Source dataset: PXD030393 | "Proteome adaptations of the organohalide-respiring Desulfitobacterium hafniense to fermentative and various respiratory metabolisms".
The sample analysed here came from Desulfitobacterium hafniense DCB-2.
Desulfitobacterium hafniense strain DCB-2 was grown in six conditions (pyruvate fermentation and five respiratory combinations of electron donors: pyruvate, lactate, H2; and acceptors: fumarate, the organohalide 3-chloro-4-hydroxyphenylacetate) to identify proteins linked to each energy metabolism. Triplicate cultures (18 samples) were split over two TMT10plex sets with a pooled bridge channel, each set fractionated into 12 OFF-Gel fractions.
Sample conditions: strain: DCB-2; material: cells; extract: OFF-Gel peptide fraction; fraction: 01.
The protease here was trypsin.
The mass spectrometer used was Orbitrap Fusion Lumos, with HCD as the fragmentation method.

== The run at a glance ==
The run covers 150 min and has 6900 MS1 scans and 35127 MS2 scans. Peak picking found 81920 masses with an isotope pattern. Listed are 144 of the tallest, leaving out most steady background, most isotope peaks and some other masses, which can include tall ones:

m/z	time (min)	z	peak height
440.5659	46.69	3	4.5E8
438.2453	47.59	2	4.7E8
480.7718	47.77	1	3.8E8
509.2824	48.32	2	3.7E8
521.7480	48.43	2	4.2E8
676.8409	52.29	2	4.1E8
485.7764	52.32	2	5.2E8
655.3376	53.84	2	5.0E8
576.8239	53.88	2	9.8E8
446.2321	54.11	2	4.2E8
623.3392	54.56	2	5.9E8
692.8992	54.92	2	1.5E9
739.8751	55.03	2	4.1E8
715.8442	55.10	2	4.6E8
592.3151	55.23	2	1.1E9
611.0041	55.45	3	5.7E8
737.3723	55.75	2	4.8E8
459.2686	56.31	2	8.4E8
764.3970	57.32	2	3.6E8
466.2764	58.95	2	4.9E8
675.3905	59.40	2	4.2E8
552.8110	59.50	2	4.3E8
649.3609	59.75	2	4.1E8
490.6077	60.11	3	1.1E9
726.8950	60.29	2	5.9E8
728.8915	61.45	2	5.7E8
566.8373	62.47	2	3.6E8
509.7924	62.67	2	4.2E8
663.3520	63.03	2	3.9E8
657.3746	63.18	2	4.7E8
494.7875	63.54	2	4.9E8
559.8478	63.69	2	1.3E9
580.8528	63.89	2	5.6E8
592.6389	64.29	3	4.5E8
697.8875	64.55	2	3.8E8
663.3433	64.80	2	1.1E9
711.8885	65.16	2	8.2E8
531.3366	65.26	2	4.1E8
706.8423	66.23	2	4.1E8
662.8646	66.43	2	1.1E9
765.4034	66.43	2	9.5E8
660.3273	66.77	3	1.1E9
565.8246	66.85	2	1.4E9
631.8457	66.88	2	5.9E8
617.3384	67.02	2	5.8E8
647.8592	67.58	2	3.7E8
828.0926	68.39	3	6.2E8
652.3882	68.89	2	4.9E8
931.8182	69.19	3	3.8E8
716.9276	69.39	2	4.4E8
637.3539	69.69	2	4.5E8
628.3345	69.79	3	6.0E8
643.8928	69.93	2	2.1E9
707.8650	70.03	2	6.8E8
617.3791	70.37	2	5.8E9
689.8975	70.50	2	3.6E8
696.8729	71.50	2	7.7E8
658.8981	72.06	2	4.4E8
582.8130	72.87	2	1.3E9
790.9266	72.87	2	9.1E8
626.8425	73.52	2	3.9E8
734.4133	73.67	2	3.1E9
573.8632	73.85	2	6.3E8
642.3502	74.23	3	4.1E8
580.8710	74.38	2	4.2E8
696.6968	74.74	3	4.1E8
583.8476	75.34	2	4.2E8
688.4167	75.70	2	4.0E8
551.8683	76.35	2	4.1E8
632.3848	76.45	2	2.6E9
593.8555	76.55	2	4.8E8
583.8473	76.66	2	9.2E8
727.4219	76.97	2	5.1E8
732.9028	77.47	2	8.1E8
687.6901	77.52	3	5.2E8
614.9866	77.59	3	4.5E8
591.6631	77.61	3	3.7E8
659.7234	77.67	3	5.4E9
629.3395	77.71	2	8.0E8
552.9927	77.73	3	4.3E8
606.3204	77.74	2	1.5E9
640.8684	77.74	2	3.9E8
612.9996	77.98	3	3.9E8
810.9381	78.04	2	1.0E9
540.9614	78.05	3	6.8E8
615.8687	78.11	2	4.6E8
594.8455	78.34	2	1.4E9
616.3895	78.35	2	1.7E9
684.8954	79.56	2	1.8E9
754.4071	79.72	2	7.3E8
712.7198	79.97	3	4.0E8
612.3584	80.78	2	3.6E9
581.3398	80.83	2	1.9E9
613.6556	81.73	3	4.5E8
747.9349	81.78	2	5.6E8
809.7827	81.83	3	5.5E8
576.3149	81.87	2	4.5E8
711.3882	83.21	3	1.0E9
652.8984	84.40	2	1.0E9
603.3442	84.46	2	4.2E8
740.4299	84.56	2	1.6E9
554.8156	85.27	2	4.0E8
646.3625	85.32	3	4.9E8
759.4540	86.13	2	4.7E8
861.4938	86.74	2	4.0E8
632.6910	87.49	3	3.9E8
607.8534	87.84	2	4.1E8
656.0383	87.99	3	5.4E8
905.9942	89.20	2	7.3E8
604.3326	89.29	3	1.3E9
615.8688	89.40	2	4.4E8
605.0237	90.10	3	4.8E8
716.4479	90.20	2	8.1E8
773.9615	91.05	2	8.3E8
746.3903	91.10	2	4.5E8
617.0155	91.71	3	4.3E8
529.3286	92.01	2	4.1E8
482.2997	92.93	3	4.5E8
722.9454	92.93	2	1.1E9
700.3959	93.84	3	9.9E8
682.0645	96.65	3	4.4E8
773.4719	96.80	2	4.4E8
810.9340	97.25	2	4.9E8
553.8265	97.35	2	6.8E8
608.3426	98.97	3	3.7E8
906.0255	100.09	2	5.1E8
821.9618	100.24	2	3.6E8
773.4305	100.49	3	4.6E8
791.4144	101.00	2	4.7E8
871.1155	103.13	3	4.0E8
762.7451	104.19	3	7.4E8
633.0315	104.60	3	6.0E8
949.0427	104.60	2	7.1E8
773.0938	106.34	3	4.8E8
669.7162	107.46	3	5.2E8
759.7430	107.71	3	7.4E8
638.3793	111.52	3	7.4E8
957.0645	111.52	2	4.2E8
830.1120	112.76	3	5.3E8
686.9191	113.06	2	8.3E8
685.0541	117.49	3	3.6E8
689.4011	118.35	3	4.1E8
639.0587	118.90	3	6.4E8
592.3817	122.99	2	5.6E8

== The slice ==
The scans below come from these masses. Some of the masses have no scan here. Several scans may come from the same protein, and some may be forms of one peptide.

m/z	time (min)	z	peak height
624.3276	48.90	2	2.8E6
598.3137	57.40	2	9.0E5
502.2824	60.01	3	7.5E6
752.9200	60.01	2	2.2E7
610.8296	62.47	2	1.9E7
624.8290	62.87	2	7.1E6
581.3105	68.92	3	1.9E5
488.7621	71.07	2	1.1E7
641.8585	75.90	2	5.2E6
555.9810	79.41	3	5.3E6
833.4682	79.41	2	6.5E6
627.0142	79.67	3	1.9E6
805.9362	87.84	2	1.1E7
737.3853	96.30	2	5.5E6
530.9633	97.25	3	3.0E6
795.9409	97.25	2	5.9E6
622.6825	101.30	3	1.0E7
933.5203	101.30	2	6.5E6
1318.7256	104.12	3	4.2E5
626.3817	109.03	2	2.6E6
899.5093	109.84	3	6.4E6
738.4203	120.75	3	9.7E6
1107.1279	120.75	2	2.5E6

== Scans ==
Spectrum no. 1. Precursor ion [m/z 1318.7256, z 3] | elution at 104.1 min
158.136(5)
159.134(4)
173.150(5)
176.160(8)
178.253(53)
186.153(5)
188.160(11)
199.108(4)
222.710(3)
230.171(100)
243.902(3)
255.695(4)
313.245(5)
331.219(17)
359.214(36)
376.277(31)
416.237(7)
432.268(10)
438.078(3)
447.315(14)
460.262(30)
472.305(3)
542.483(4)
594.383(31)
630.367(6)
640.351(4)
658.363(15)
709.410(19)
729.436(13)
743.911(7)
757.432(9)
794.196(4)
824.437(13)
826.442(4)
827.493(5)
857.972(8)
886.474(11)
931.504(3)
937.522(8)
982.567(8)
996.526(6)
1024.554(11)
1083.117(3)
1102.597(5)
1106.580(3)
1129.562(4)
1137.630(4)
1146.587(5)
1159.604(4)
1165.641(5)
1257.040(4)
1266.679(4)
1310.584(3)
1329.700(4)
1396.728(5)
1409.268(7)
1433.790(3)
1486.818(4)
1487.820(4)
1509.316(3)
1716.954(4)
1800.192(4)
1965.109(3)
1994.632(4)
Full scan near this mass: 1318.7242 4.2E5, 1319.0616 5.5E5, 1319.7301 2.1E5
Assigned peaks: 376.277 y1 +K[+229.1629] | 447.315 y2 +A | 594.383 y3 +F | 709.410 y4 +D | 824.437 y5 +D | 937.522 y6 +I | 1024.554 y7 +S | 1137.630 y8 +I | 1266.679 y9 +E | 359.214 b1 +[+229.1629]-E | 460.262 b2 +T | 658.363 b4 +PT | 757.432 b5 +V | 886.474 b6 +E | 1129.562 b8 +EN | 1486.818 b9 +K[+229.1629] | 743.911 b9++ | 857.972 b11++ +VE | 931.504 b12++ +F | 640.351 b4-H2O | 331.219 a1 | 432.268 a2 | 630.367 a4 | 729.436 a5 | 199.108 internal TP | 230.171 whole tag | 1487.820 b9 iso1
Suggested sequence: [+229.1629]-ETPTVEENK[+229.1629]VEFEPIK[+229.1629]EEISIDDFAK[+229.1629] at M+1 - 99%
From: Methionine--tRNA ligase (metG, B8FY31)

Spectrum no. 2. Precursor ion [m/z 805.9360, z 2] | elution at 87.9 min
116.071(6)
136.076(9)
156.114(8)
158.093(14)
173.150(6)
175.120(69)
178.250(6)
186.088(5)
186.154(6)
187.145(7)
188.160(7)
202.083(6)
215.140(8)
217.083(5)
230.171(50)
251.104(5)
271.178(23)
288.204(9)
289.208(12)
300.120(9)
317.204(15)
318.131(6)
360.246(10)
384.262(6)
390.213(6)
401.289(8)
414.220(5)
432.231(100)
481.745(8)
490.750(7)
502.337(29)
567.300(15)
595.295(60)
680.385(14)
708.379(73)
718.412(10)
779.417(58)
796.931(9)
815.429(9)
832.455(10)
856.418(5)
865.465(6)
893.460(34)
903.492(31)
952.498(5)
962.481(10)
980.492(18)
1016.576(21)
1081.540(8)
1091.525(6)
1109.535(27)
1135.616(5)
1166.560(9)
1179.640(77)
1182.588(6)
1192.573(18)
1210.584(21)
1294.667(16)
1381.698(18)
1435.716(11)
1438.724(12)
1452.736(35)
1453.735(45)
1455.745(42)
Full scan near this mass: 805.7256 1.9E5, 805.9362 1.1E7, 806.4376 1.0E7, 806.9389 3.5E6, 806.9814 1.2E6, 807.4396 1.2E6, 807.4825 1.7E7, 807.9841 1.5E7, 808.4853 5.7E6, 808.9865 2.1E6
Assigned peaks: 175.120 y1 +R | 288.204 y2 +L | 401.289 y3 +L | 502.337 y4 +T | 718.412 y6 +SE | 832.455 y7 +N | 903.492 y8 +A | 1016.576 y9 +L | 1179.640 y10 +Y | 1294.667 y11 +D | 317.204 b1 +[+229.1629]-S | 432.231 b2 +D | 595.295 b3 +Y | 708.379 b4 +L | 779.417 b5 +A | 893.460 b6 +N | 980.492 b7 +S | 1109.535 b8 +E | 1210.584 b9 +T | 158.093 y1-NH3 | 271.178 y2-NH3 | 384.262 y3-NH3 | 815.429 y7-NH3 | 414.220 b2-H2O | 962.481 b7-H2O | 1091.525 b8-H2O | 1192.573 b9-H2O | 289.208 a1 | 567.300 a3 | 680.385 a4 | 865.465 a6 | 952.498 a7 | 1081.540 a8 | 1182.588 a9 | 796.931 prec-H2O++ | 186.088 internal AN | 187.145 internal TL-CO | 202.083 internal NS | 215.140 internal TL | 217.083 internal SE | 300.120 internal SET-H2O | 318.131 internal SET | 136.076 imm Y | 230.171 whole tag
Suggested sequence: [+229.1629]-SDYLANSETLLR - 99%
From: DEAD/DEAH box helicase domain protein (Dhaf_0631, B8FV51)

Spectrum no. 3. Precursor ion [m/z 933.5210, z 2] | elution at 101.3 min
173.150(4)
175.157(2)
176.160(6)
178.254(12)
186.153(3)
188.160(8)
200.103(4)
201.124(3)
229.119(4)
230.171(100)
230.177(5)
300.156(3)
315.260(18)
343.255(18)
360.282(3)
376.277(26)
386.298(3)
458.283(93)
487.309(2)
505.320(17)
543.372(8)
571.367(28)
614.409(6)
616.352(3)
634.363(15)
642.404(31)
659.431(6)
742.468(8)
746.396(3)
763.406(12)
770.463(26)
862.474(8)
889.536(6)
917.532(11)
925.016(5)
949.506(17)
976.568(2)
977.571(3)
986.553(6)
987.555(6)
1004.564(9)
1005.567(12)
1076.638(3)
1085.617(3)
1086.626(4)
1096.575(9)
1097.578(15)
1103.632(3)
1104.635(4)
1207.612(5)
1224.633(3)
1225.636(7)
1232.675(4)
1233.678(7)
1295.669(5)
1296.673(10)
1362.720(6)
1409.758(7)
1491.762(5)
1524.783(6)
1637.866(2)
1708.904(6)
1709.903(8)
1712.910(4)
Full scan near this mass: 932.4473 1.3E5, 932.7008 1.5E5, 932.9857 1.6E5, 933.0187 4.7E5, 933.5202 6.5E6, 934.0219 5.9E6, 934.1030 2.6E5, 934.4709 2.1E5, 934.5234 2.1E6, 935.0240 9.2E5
Assigned peaks: 376.277 y1 +K[+229.1629] | 505.320 y2 +E | 634.363 y3 +E | 763.406 y4 +E | 862.474 y5 +V | 949.506 y6 +S | 1096.575 y7 +F | 1224.633 y8 +Q | 1295.669 y9 +A | 343.255 b1 +[+229.1629]-I | 458.283 b2 +D | 571.367 b3 +L | 642.404 b4 +A | 770.463 b5 +Q | 917.532 b6 +F | 1004.564 b7 +S | 1103.632 b8 +V | 1232.675 b9 +E | 487.309 y2-H2O | 616.352 y3-H2O | 1207.612 y8-NH3 | 986.553 b7-H2O | 1085.617 b8-H2O | 315.260 a1 | 543.372 a3 | 614.409 a4 | 742.468 a5 | 889.536 a6 | 976.568 a7 | 200.103 internal AQ | 201.124 internal DL-CO | 229.119 internal DL | 300.156 internal DLA | 230.171 whole tag | 977.571 a7 iso1 | 987.555 b7-H2O iso1
Suggested sequence: [+229.1629]-IDLAQFSVEEEK[+229.1629] - 99%
From: Methionine--tRNA ligase (metG, B8FY31)

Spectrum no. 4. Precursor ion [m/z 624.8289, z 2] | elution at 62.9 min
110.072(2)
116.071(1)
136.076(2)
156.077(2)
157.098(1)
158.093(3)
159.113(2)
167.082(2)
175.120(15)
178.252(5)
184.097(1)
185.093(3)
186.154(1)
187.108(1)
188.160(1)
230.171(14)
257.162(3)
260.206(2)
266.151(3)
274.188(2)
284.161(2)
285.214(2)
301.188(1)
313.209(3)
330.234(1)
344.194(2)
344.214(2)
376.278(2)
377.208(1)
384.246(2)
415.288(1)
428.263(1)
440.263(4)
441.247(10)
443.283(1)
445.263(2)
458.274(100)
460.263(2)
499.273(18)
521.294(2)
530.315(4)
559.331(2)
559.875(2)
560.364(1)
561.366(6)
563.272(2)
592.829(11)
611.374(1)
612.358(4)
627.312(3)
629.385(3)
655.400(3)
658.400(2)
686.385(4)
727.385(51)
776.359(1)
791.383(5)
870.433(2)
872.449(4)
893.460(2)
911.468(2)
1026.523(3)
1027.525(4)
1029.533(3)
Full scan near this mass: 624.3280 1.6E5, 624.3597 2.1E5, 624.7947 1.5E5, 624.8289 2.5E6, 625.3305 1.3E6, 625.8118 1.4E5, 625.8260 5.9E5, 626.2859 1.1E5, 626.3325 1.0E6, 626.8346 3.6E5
Assigned peaks: none
Suggested sequence: unidentified

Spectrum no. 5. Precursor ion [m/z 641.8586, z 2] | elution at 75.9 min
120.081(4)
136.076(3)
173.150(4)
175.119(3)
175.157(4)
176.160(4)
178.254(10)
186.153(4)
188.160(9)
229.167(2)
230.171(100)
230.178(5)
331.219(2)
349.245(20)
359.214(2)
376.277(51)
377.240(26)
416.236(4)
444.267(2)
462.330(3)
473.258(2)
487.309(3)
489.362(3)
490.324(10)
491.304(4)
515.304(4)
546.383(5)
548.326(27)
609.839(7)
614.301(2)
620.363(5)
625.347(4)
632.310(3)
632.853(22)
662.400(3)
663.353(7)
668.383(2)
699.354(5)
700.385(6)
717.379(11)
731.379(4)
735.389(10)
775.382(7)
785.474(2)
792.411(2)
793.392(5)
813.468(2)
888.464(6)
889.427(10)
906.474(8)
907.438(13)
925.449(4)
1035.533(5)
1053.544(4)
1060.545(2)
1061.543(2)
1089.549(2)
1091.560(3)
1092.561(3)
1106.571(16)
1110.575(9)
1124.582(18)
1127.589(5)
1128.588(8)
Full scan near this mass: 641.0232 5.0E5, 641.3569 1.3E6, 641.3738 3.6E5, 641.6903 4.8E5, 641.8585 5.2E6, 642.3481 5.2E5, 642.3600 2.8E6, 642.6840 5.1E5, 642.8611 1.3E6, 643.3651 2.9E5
Assigned peaks: 376.277 y1 +K[+229.1629] | 491.304 y2 +D | 548.326 y3 +G | 663.353 y4 +D | 620.363 b3 +DK[+229.1629]F | 735.389 b4 +D | 792.411 b5 +G | 907.438 b6 +D | 793.392 y5-NH3 | 717.379 b4-H2O | 775.382 b5-NH3 | 889.427 b6-H2O | 632.853 prec-H2O++ | 120.081 imm F | 230.171 whole tag
Suggested sequence: DK[+229.1629]FDGDK[+229.1629] - 85%
From: DEAD/DEAH box helicase domain protein (Dhaf_0631, B8FV51)

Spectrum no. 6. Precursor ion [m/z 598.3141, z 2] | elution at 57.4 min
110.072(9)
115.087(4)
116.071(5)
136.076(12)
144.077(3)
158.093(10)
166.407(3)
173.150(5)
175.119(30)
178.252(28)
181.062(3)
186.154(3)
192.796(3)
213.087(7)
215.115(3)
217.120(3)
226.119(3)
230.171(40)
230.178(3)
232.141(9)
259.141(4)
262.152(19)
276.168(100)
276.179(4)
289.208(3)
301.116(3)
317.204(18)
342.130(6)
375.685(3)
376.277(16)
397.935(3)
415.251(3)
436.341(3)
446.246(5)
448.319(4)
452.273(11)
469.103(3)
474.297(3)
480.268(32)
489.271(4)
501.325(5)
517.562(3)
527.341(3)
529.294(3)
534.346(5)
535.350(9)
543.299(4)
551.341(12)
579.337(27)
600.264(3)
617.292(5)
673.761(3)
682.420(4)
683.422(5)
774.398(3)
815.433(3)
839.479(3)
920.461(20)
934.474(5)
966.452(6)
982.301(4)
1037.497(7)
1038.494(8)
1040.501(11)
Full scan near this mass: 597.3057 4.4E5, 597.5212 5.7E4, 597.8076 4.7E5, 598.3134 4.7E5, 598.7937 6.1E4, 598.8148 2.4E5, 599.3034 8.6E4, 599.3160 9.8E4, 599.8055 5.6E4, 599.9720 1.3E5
Assigned peaks: 175.119 y1 +R | 276.168 y2 +T | 617.292 y5 +PED | 317.204 b1 +[+229.1629]-S | 480.268 b2 +Y | 579.337 b3 +V | 920.461 b6 +PED | 158.093 y1-NH3 | 259.141 y2-NH3 | 600.264 y5-NH3 | 289.208 a1 | 452.273 a2 | 551.341 a3 | 342.130 internal PED | 136.076 imm Y | 230.171 whole tag
Suggested sequence: [+229.1629]-SYVPEDTR - 95%
From: DEAD/DEAH box helicase domain protein (Dhaf_0631, B8FV51)

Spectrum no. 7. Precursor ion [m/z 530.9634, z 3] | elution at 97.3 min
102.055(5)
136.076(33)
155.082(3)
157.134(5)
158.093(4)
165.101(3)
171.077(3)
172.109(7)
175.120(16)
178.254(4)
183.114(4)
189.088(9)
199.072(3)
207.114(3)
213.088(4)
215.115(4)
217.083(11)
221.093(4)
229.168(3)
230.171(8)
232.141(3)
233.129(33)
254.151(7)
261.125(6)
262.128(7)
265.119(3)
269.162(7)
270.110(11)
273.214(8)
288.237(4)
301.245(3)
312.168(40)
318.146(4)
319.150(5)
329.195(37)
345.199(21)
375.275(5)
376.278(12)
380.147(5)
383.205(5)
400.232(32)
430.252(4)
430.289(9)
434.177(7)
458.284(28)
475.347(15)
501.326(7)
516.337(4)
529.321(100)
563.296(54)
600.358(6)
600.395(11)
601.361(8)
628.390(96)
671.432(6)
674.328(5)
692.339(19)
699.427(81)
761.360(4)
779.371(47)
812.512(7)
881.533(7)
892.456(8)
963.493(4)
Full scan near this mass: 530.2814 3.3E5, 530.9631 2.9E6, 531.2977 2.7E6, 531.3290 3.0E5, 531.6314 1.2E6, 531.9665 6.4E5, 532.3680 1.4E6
Assigned peaks: 175.120 y1 +R | 232.141 y2 +G | 329.195 y3 +P | 165.101 y3++ | 400.232 y4 +A | 563.296 y5 +Y | 692.339 y6 +E | 779.371 y7 +S | 892.456 y8 +L | 963.493 y9 +A | 345.199 b1 +[+229.1629]-D | 458.284 b2 +I | 529.321 b3 +A | 628.390 b4 +V | 699.427 b5 +A | 812.512 b6 +L | 158.093 y1-NH3 | 215.115 y2-NH3 | 312.168 y3-NH3 | 383.205 y4-NH3 | 674.328 y6-H2O | 761.360 y7-H2O | 881.533 b7-H2O | 430.289 a2 | 501.326 a3 | 600.395 a4 | 671.432 a5 | 155.082 internal PG | 189.088 internal SE-CO | 199.072 internal SE-H2O | 217.083 internal SE | 380.147 internal SEY | 102.055 imm E | 136.076 imm Y | 230.171 whole tag
Suggested sequence: [+229.1629]-DIAVALSEYAPGR - 99%
From: DEAD/DEAH box helicase domain protein (Dhaf_0631, B8FV51)

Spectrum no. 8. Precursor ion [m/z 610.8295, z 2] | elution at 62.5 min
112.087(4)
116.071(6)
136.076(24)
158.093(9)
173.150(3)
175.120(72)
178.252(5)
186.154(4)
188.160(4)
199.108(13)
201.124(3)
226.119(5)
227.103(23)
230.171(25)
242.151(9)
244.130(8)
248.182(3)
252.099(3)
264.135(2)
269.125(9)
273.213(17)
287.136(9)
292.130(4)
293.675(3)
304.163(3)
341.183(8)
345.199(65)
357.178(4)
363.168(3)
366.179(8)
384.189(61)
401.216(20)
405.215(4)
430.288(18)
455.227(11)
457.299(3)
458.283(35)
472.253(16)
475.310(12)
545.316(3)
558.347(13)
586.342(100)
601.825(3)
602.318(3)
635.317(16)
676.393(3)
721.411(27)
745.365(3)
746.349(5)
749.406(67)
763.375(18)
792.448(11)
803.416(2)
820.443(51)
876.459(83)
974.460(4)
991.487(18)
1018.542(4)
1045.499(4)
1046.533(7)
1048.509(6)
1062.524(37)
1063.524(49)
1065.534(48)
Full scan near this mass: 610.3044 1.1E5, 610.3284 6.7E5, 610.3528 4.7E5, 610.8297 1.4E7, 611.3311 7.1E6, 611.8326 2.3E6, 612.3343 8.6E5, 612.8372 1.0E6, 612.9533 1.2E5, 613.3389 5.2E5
Assigned peaks: 175.120 y1 +R | 304.163 y2 +E | 401.216 y3 +P | 472.253 y4 +A | 635.317 y5 +Y | 763.375 y6 +Q | 876.459 y7 +I | 345.199 b1 +[+229.1629]-D | 458.283 b2 +I | 586.342 b3 +Q | 749.406 b4 +Y | 820.443 b5 +A | 1046.533 b7 +PE | 158.093 y1-NH3 | 287.136 y2-NH3 | 384.189 y3-NH3 | 455.227 y4-NH3 | 745.365 y6-H2O | 746.349 y6-NH3 | 803.416 b5-NH3 | 430.288 a2 | 558.347 a3 | 721.411 a4 | 792.448 a5 | 1018.542 a7 | 601.825 prec-H2O++ | 602.318 prec-NH3++ | 199.108 internal PE-CO | 227.103 internal PE | 242.151 internal IQ | 264.135 internal QY-CO | 292.130 internal QY | 363.168 internal QYA | 405.215 internal IQY | 112.087 imm R-NH3 | 136.076 imm Y | 230.171 whole tag
Suggested sequence: [+229.1629]-DIQYAPER - 99%
From: DEAD/DEAH box helicase domain protein (Dhaf_0631, B8FV51)

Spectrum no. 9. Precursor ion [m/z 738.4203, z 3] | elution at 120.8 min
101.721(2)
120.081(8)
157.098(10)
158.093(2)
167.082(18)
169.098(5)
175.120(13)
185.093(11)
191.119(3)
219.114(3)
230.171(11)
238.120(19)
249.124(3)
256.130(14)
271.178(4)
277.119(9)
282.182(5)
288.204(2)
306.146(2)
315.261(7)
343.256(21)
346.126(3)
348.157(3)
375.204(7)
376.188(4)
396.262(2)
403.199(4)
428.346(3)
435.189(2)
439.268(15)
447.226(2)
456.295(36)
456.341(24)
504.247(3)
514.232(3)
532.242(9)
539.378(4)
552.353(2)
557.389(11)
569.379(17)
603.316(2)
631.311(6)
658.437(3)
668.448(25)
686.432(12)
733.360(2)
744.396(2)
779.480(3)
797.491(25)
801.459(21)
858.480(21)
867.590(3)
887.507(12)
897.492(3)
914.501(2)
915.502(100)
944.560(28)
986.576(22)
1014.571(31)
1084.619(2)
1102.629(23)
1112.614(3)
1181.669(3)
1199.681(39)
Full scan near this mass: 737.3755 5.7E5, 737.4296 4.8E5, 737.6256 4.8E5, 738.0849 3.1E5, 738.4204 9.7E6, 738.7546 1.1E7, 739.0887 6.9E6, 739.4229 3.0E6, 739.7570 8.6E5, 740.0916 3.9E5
Assigned peaks: 175.120 y1 +R | 288.204 y2 +L | 456.295 y4 +PA | 569.379 y5 +I | 668.448 y6 +V | 797.491 y7 +E | 944.560 y8 +F | 1102.629 y10 +SA | 1199.681 y11 +P | 343.256 b1 +[+229.1629]-L | 456.341 b2 +I | 557.389 b3 +T | 686.432 b4 +E | 801.459 b5 +D | 858.480 b6 +G | 915.502 b7 +G | 1014.571 b8 +V | 158.093 y1-NH3 | 271.178 y2-NH3 | 439.268 y4-NH3 | 552.353 y5-NH3 | 779.480 y7-H2O | 1084.619 y10-H2O | 1181.669 y11-H2O | 539.378 b3-H2O | 897.492 b7-H2O | 315.261 a1 | 428.346 a2 | 658.437 a4 | 887.507 a7 | 986.576 a8 | 157.098 internal GV | 167.082 internal PS-H2O | 169.098 internal PA | 185.093 internal PS | 191.119 internal AF-CO | 219.114 internal AF | 238.120 internal PSA-H2O | 249.124 internal FE-CO | 256.130 internal PSA | 277.119 internal FE | 282.182 internal IPA | 306.146 internal SAF | 346.126 internal TED | 348.157 internal AFE | 376.188 internal FEV | 403.199 internal PSAF | 435.189 internal SAFE | 447.226 internal AFEV | 532.242 internal PSAFE | 631.311 internal PSAFEV | 120.081 imm F | 230.171 whole tag
Suggested sequence: [+229.1629]-LITEDGGVPSAFEVIPALR - 99%
From: DEAD/DEAH box helicase domain protein (Dhaf_0631, B8FV51)

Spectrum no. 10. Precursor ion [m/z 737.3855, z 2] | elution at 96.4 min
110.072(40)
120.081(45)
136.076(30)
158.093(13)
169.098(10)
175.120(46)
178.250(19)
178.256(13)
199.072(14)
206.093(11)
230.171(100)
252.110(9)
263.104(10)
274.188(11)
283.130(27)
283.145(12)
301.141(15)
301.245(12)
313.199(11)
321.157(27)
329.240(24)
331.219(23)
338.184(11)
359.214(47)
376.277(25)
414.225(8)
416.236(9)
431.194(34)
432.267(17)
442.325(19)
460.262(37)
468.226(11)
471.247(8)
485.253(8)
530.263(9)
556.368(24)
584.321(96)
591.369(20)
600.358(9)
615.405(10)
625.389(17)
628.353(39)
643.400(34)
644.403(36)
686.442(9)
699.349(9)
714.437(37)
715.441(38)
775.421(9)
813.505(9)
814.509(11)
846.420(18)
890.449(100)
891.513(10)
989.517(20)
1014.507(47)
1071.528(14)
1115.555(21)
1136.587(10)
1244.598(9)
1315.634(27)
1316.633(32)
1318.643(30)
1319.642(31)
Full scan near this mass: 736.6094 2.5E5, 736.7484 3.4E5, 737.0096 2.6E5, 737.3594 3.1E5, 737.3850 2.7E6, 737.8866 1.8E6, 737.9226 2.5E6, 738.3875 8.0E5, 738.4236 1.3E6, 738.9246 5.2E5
Assigned peaks: 175.120 y1 +R | 338.184 y2 +Y | 485.253 y3 +F | 584.321 y4 +V | 699.349 y5 +D | 846.420 y6 +F | 1014.507 y8 +PA | 1115.555 y9 +T | 359.214 b1 +[+229.1629]-E | 460.262 b2 +T | 628.353 b4 +PA | 775.421 b5 +F | 890.449 b6 +D | 989.517 b7 +V | 1136.587 b8 +F | 158.093 y1-NH3 | 321.157 y2-NH3 | 468.226 y3-NH3 | 331.219 a1 | 432.267 a2 | 600.358 a4 | 169.098 internal PA | 263.104 internal FD | 431.194 internal PAFD | 530.263 internal PAFDV | 120.081 imm F | 136.076 imm Y | 230.171 whole tag
Suggested sequence: [+229.1629]-ETPAFDVFYR - 99%
From: DEAD/DEAH box helicase domain protein (Dhaf_0631, B8FV51)

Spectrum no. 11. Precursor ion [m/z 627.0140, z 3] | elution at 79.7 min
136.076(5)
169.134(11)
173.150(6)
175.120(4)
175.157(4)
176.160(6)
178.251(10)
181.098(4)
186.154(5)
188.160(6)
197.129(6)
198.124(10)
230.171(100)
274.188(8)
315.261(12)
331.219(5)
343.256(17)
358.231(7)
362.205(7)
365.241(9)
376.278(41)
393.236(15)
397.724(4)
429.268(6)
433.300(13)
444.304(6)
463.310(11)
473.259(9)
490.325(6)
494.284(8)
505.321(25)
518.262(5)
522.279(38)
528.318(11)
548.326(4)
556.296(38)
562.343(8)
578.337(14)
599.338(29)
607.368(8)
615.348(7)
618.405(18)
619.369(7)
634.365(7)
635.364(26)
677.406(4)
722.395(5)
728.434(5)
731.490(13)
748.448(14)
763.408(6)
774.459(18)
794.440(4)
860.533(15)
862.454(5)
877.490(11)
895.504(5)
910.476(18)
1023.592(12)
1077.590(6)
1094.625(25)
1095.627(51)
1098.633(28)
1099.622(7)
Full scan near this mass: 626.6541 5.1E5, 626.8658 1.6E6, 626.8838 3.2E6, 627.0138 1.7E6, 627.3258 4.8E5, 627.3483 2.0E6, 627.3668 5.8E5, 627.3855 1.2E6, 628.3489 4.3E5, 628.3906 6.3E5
Assigned peaks: 376.278 y1 +K[+229.1629] | 433.300 y2 +G | 562.343 y3 +E | 358.231 b1 +[+229.1629]-Q | 429.268 b2 +A | 615.348 b3 +W | 728.434 b4 +I | 230.171 whole tag
Suggested sequence: [+229.1629]-QAWITETEQEGK[+229.1629] at M+1 - 65%
From: Beta-galactosidase/beta-glucuronidase-like protein (Dhaf_4077, B8FT70), if the peptide is right

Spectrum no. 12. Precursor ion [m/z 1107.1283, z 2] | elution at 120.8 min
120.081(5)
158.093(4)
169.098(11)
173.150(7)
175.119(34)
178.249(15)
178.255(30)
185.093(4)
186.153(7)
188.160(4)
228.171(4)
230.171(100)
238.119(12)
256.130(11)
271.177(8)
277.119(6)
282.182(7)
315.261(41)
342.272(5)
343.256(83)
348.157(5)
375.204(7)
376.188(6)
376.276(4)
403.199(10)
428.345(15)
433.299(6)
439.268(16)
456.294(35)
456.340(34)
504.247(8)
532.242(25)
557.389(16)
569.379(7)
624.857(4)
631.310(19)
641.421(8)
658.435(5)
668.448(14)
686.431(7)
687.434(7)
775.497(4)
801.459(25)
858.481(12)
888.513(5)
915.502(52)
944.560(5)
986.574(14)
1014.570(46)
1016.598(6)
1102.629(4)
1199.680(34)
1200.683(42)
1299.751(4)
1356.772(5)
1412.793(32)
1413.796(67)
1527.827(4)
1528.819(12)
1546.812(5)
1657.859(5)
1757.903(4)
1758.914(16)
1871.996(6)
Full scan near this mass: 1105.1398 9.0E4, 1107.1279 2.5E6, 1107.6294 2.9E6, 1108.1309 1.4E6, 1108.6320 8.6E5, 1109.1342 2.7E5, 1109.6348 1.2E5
The same neutral mass as scan 9, at another charge and at about the same time. Recurring here: scan 9's b8, y1, y4, y5, y6, y8, y10 and y11.
Assigned peaks: 175.119 y1 +R | 456.294 y4 +PAL | 569.379 y5 +I | 668.448 y6 +V | 944.560 y8 +FE | 1102.629 y10 +SA | 1199.680 y11 +P | 1412.793 y14 +GGV | 1527.827 y15 +D | 1757.903 y17 +TE | 343.256 b1 +[+229.1629]-L | 456.340 b2 +I | 557.389 b3 +T | 686.431 b4 +E | 801.459 b5 +D | 858.481 b6 +G | 915.502 b7 +G | 1014.570 b8 +V | 158.093 y1-NH3 | 271.177 y2-NH3 | 439.268 y4-NH3 | 315.261 a1 | 428.345 a2 | 658.435 a4 | 986.574 a8 | 169.098 internal PA | 185.093 internal PS | 238.119 internal PSA-H2O | 256.130 internal PSA | 277.119 internal FE | 282.182 internal IPA | 348.157 internal AFE | 376.188 internal FEV | 403.199 internal PSAF | 532.242 internal PSAFE | 631.310 internal PSAFEV | 120.081 imm F | 230.171 whole tag | 1200.683 y11 iso1
Suggested sequence: [+229.1629]-LITEDGGVPSAFEVIPALR - 99%
From: DEAD/DEAH box helicase domain protein (Dhaf_0631, B8FV51)

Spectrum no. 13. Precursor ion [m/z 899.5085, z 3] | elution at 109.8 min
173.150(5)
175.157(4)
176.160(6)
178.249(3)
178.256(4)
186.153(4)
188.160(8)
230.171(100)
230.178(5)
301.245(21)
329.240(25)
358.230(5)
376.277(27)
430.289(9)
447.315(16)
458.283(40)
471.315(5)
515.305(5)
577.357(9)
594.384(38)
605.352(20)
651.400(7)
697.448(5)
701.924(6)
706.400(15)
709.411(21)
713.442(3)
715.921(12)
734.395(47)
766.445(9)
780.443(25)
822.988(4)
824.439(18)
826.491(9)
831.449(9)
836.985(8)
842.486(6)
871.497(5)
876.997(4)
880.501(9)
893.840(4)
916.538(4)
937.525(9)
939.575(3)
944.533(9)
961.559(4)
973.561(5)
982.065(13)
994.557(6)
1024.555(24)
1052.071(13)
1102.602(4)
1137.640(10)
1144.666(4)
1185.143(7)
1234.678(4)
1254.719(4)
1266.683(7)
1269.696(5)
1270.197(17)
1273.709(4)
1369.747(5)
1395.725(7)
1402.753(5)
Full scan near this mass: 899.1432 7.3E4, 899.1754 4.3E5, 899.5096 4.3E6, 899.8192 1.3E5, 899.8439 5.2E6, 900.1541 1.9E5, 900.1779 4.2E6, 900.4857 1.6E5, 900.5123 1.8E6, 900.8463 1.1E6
Assigned peaks: 376.277 y1 +K[+229.1629] | 447.315 y2 +A | 594.384 y3 +F | 709.411 y4 +D | 824.439 y5 +D | 937.525 y6 +I | 1024.555 y7 +S | 1137.640 y8 +I | 1266.683 y9 +E | 1395.725 y10 +E | 876.997 y11++ +K[+229.1629] | 982.065 y13++ +PI | 329.240 b1 +[+229.1629]-V | 458.283 b2 +E | 605.352 b3 +F | 734.395 b4 +E | 831.449 b5 +P | 944.533 b6 +I | 651.400 b7++ +K[+229.1629] | 715.921 b8++ +E | 780.443 b9++ +E | 836.985 b10++ +I | 880.501 b11++ +S | 994.557 b13++ +ID | 1052.071 b14++ +D | 973.561 y13-NH3++ | 871.497 b11-H2O++ | 301.245 a1 | 430.289 a2 | 577.357 a3 | 706.400 a4 | 916.538 a6 | 893.840 prec-NH3+++ | 697.448 internal EPIK[+229.1629] | 826.491 internal PIK[+229.1629]EE | 939.575 internal PIK[+229.1629]EEI | 230.171 whole tag
Suggested sequence: [+229.1629]-VEFEPIK[+229.1629]EEISIDDFAK[+229.1629] - 99%
From: Methionine--tRNA ligase (metG, B8FY31)

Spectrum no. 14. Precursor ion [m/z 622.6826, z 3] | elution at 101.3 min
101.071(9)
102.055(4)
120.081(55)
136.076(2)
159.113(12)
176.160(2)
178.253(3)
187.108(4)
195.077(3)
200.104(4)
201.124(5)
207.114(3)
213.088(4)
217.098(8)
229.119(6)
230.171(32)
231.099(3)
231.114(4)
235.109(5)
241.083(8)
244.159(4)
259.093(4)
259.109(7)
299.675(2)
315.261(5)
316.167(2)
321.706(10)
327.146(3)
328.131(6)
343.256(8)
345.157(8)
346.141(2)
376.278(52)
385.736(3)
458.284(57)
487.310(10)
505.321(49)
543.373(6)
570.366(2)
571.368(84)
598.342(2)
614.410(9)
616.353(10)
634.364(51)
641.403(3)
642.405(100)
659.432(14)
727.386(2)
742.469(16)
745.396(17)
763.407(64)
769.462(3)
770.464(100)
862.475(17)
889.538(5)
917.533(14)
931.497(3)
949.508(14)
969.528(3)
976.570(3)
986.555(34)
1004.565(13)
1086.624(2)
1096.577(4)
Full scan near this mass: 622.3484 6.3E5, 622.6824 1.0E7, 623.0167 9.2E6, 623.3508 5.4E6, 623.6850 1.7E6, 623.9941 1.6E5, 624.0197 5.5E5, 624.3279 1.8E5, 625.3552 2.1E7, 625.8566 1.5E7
Same neutral mass as scan 3, in a different charge state and at about the same time. Recurring here: that scan's b7, y1, y2, y3, y4, y5, y6 and y7.
Assigned peaks: 376.278 y1 +K[+229.1629] | 505.321 y2 +E | 634.364 y3 +E | 763.407 y4 +E | 862.475 y5 +V | 949.508 y6 +S | 1096.577 y7 +F | 343.256 b1 +[+229.1629]-I | 458.284 b2 +D | 571.368 b3 +L | 642.405 b4 +A | 770.464 b5 +Q | 917.533 b6 +F | 1004.565 b7 +S | 487.310 y2-H2O | 244.159 y2-H2O++ | 616.353 y3-H2O | 745.396 y4-H2O | 931.497 y6-H2O | 986.555 b7-H2O | 315.261 a1 | 543.373 a3 | 614.410 a4 | 742.469 a5 | 889.538 a6 | 976.570 a7 | 159.113 internal SV-CO | 187.108 internal SV | 200.104 internal AQ | 201.124 internal DL-CO | 207.114 internal FS-CO | 217.098 internal FS-H2O | 229.119 internal DL | 231.099 internal EE-CO | 235.109 internal FS | 241.083 internal EE-H2O | 259.093 internal EE | 101.071 imm Q | 102.055 imm E | 120.081 imm F | 230.171 whole tag
Suggested sequence: [+229.1629]-IDLAQFSVEEEK[+229.1629] - 99%
From: Methionine--tRNA ligase (metG, B8FY31)

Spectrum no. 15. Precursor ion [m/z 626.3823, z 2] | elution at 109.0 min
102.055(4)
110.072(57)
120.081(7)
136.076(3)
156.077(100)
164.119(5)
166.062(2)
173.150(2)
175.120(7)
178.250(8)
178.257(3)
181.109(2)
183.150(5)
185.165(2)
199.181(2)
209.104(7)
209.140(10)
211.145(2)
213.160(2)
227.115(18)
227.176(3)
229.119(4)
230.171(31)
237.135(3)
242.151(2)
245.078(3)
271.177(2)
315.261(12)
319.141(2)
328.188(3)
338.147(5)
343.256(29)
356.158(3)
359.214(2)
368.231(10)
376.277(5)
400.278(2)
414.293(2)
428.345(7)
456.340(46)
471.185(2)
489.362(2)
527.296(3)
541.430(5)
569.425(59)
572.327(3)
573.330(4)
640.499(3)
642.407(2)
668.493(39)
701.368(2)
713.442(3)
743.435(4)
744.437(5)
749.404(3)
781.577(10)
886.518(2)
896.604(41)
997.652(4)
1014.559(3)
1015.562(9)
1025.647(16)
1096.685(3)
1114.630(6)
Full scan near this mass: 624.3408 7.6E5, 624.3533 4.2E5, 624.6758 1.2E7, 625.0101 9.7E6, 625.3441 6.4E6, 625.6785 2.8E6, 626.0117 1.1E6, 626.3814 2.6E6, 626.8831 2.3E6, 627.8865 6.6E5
Assigned peaks: 156.077 y1 +H | 227.115 y2 +A | 356.158 y3 +E | 471.185 y4 +D | 343.256 b1 +[+229.1629]-L | 456.340 b2 +L | 569.425 b3 +I | 668.493 b4 +V | 781.577 b5 +L | 896.604 b6 +D | 1025.647 b7 +E | 1096.685 b8 +A | 209.104 y2-H2O | 338.147 y3-H2O | 315.261 a1 | 428.345 a2 | 541.430 a3 | 640.499 a4 | 997.652 a7 | 185.165 internal IV-CO | 199.181 internal LI-CO | 213.160 internal IV | 227.176 internal LI | 229.119 internal LD | 245.078 internal DE | 328.188 internal VLD | 102.055 imm E | 110.072 imm H | 230.171 whole tag
Suggested sequence: [+229.1629]-LLIVLDEAH - 99%
From: DEAD/DEAH box helicase domain protein (Dhaf_0631, B8FV51)

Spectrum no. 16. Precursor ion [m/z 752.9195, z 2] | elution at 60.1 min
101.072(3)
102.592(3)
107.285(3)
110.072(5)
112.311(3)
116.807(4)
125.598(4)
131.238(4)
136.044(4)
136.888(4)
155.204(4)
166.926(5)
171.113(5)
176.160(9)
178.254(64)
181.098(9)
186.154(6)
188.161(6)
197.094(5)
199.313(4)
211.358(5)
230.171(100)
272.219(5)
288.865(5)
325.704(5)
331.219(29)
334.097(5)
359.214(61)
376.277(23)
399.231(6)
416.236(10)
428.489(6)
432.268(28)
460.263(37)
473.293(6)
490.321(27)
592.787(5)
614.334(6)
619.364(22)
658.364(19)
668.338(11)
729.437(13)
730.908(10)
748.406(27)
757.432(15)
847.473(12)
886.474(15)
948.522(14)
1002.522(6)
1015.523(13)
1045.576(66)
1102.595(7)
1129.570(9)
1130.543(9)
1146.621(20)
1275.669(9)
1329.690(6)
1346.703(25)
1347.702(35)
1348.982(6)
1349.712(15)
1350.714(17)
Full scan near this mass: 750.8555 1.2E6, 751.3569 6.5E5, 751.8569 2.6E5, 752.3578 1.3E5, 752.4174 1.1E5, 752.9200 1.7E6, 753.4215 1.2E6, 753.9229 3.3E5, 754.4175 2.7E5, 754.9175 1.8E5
Assigned peaks: 376.277 y1 +K[+229.1629] | 490.321 y2 +N | 619.364 y3 +E | 748.406 y4 +E | 847.473 y5 +V | 948.522 y6 +T | 1045.576 y7 +P | 1146.621 y8 +T | 359.214 b1 +[+229.1629]-E | 460.263 b2 +T | 658.364 b4 +PT | 757.432 b5 +V | 886.474 b6 +E | 1015.523 b7 +E | 1129.570 b8 +N | 473.293 y2-NH3 | 331.219 a1 | 432.268 a2 | 729.437 a5 | 230.171 whole tag
Suggested sequence: [+229.1629]-ETPTVEENK[+229.1629] - 99%
From: Methionine--tRNA ligase (metG, B8FY31)

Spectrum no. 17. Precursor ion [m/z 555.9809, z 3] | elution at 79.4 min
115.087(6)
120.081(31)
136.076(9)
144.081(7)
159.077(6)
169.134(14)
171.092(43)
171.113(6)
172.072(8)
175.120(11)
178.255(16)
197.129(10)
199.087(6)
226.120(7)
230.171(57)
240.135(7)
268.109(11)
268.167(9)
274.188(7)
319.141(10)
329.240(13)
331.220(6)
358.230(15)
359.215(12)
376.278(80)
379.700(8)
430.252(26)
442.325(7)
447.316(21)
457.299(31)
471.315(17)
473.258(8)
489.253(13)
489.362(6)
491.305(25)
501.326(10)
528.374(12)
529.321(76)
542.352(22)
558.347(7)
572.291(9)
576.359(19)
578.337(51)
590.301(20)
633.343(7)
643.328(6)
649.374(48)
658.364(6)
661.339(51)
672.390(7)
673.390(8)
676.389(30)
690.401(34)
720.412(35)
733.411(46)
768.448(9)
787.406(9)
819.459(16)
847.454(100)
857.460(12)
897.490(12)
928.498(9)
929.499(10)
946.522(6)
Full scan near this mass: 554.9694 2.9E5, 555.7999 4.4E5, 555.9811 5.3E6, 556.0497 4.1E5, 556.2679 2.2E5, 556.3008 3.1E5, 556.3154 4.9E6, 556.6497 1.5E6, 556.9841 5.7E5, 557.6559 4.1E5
Assigned peaks: 376.278 y1 +K[+229.1629] | 491.305 y2 +D | 578.337 y3 +S | 649.374 y4 +A | 720.412 y5 +A | 359.215 b1 +[+229.1629]-E | 430.252 b2 +A | 529.321 b3 +V | 676.389 b4 +F | 733.411 b5 +G | 847.454 b6 +N | 946.522 b7 +V | 929.499 b7-NH3 | 331.220 a1 | 501.326 a3 | 819.459 a6 | 159.077 internal AS | 171.113 internal AV | 172.072 internal GN | 319.141 internal FGN | 120.081 imm F | 230.171 whole tag
Suggested sequence: [+229.1629]-EAVFGNVAASDK[+229.1629] - 99%
From: DEAD/DEAH box helicase domain protein (Dhaf_0631, B8FV51)

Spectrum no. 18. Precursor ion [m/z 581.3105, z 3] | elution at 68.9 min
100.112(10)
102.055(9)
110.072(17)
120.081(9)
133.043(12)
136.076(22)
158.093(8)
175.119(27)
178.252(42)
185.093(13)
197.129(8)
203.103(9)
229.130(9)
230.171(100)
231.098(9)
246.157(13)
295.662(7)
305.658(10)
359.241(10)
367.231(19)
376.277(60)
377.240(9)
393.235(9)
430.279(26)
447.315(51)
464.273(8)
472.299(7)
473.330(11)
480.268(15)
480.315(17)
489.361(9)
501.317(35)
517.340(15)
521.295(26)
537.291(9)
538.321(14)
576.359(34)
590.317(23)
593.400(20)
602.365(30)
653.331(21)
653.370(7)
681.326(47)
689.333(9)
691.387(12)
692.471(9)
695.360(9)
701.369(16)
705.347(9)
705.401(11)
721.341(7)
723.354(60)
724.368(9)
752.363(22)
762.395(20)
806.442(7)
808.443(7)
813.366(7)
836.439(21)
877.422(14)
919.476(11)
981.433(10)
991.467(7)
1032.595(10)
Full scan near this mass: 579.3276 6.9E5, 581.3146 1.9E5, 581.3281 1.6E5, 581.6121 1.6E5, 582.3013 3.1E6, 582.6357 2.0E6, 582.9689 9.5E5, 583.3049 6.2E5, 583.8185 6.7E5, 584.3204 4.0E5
Assigned peaks: none
Suggested sequence: no reliable match

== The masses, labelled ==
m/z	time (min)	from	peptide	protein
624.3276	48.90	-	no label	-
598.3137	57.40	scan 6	[+229.1629]-SYVPEDTR	DEAD/DEAH box helicase domain protein (B8FV51)
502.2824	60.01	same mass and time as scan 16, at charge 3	[+229.1629]-ETPTVEENK[+229.1629]	metG
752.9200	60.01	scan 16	[+229.1629]-ETPTVEENK[+229.1629]	metG
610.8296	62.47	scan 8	[+229.1629]-DIQYAPER	DEAD/DEAH box helicase domain protein (B8FV51)
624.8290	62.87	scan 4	no label	-
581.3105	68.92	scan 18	no label	-
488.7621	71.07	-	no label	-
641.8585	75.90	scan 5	DK[+229.1629]FDGDK[+229.1629]	DEAD/DEAH box helicase domain protein (B8FV51)
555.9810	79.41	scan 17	[+229.1629]-EAVFGNVAASDK[+229.1629]	DEAD/DEAH box helicase domain protein (B8FV51)
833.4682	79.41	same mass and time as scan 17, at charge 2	[+229.1629]-EAVFGNVAASDK[+229.1629]	DEAD/DEAH box helicase domain protein (B8FV51)
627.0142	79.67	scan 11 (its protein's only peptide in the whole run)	[+229.1629]-QAWITETEQEGK[+229.1629] at M+1 (uncertain)	Beta-galactosidase/beta-glucuronidase-like protein (B8FT70), if the peptide is right (rests on one peptide)
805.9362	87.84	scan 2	[+229.1629]-SDYLANSETLLR	DEAD/DEAH box helicase domain protein (B8FV51)
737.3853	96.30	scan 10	[+229.1629]-ETPAFDVFYR	DEAD/DEAH box helicase domain protein (B8FV51)
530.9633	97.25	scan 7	[+229.1629]-DIAVALSEYAPGR	DEAD/DEAH box helicase domain protein (B8FV51)
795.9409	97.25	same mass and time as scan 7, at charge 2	[+229.1629]-DIAVALSEYAPGR	DEAD/DEAH box helicase domain protein (B8FV51)
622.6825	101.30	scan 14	[+229.1629]-IDLAQFSVEEEK[+229.1629]	metG
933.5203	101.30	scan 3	[+229.1629]-IDLAQFSVEEEK[+229.1629]	metG
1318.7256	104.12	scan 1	[+229.1629]-ETPTVEENK[+229.1629]VEFEPIK[+229.1629]EEISIDDFAK[+229.1629] at M+1	metG
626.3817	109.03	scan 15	[+229.1629]-LLIVLDEAH	DEAD/DEAH box helicase domain protein (B8FV51)
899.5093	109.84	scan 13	[+229.1629]-VEFEPIK[+229.1629]EEISIDDFAK[+229.1629]	metG
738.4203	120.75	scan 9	[+229.1629]-LITEDGGVPSAFEVIPALR	DEAD/DEAH box helicase domain protein (B8FV51)
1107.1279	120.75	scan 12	[+229.1629]-LITEDGGVPSAFEVIPALR	DEAD/DEAH box helicase domain protein (B8FV51)

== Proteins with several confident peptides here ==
- Scans 1, 3, 13, 14 and 16: 4 peptides of Methionine--tRNA ligase (metG, B8FY31). These scans cover residues 506-517 and 525-550 of its 647 residues.
- Scans 2, 5, 6, 7, 8, 9, 10, 12, 15 and 17: 9 peptides of DEAD/DEAH box helicase domain protein (Dhaf_0631, B8FV51). These scans cover residues 24-35, 332-340, 494-505, 804-810, 1271-1280, 1311-1331, 1436-1443 and 1687-1705 of its 1740 residues.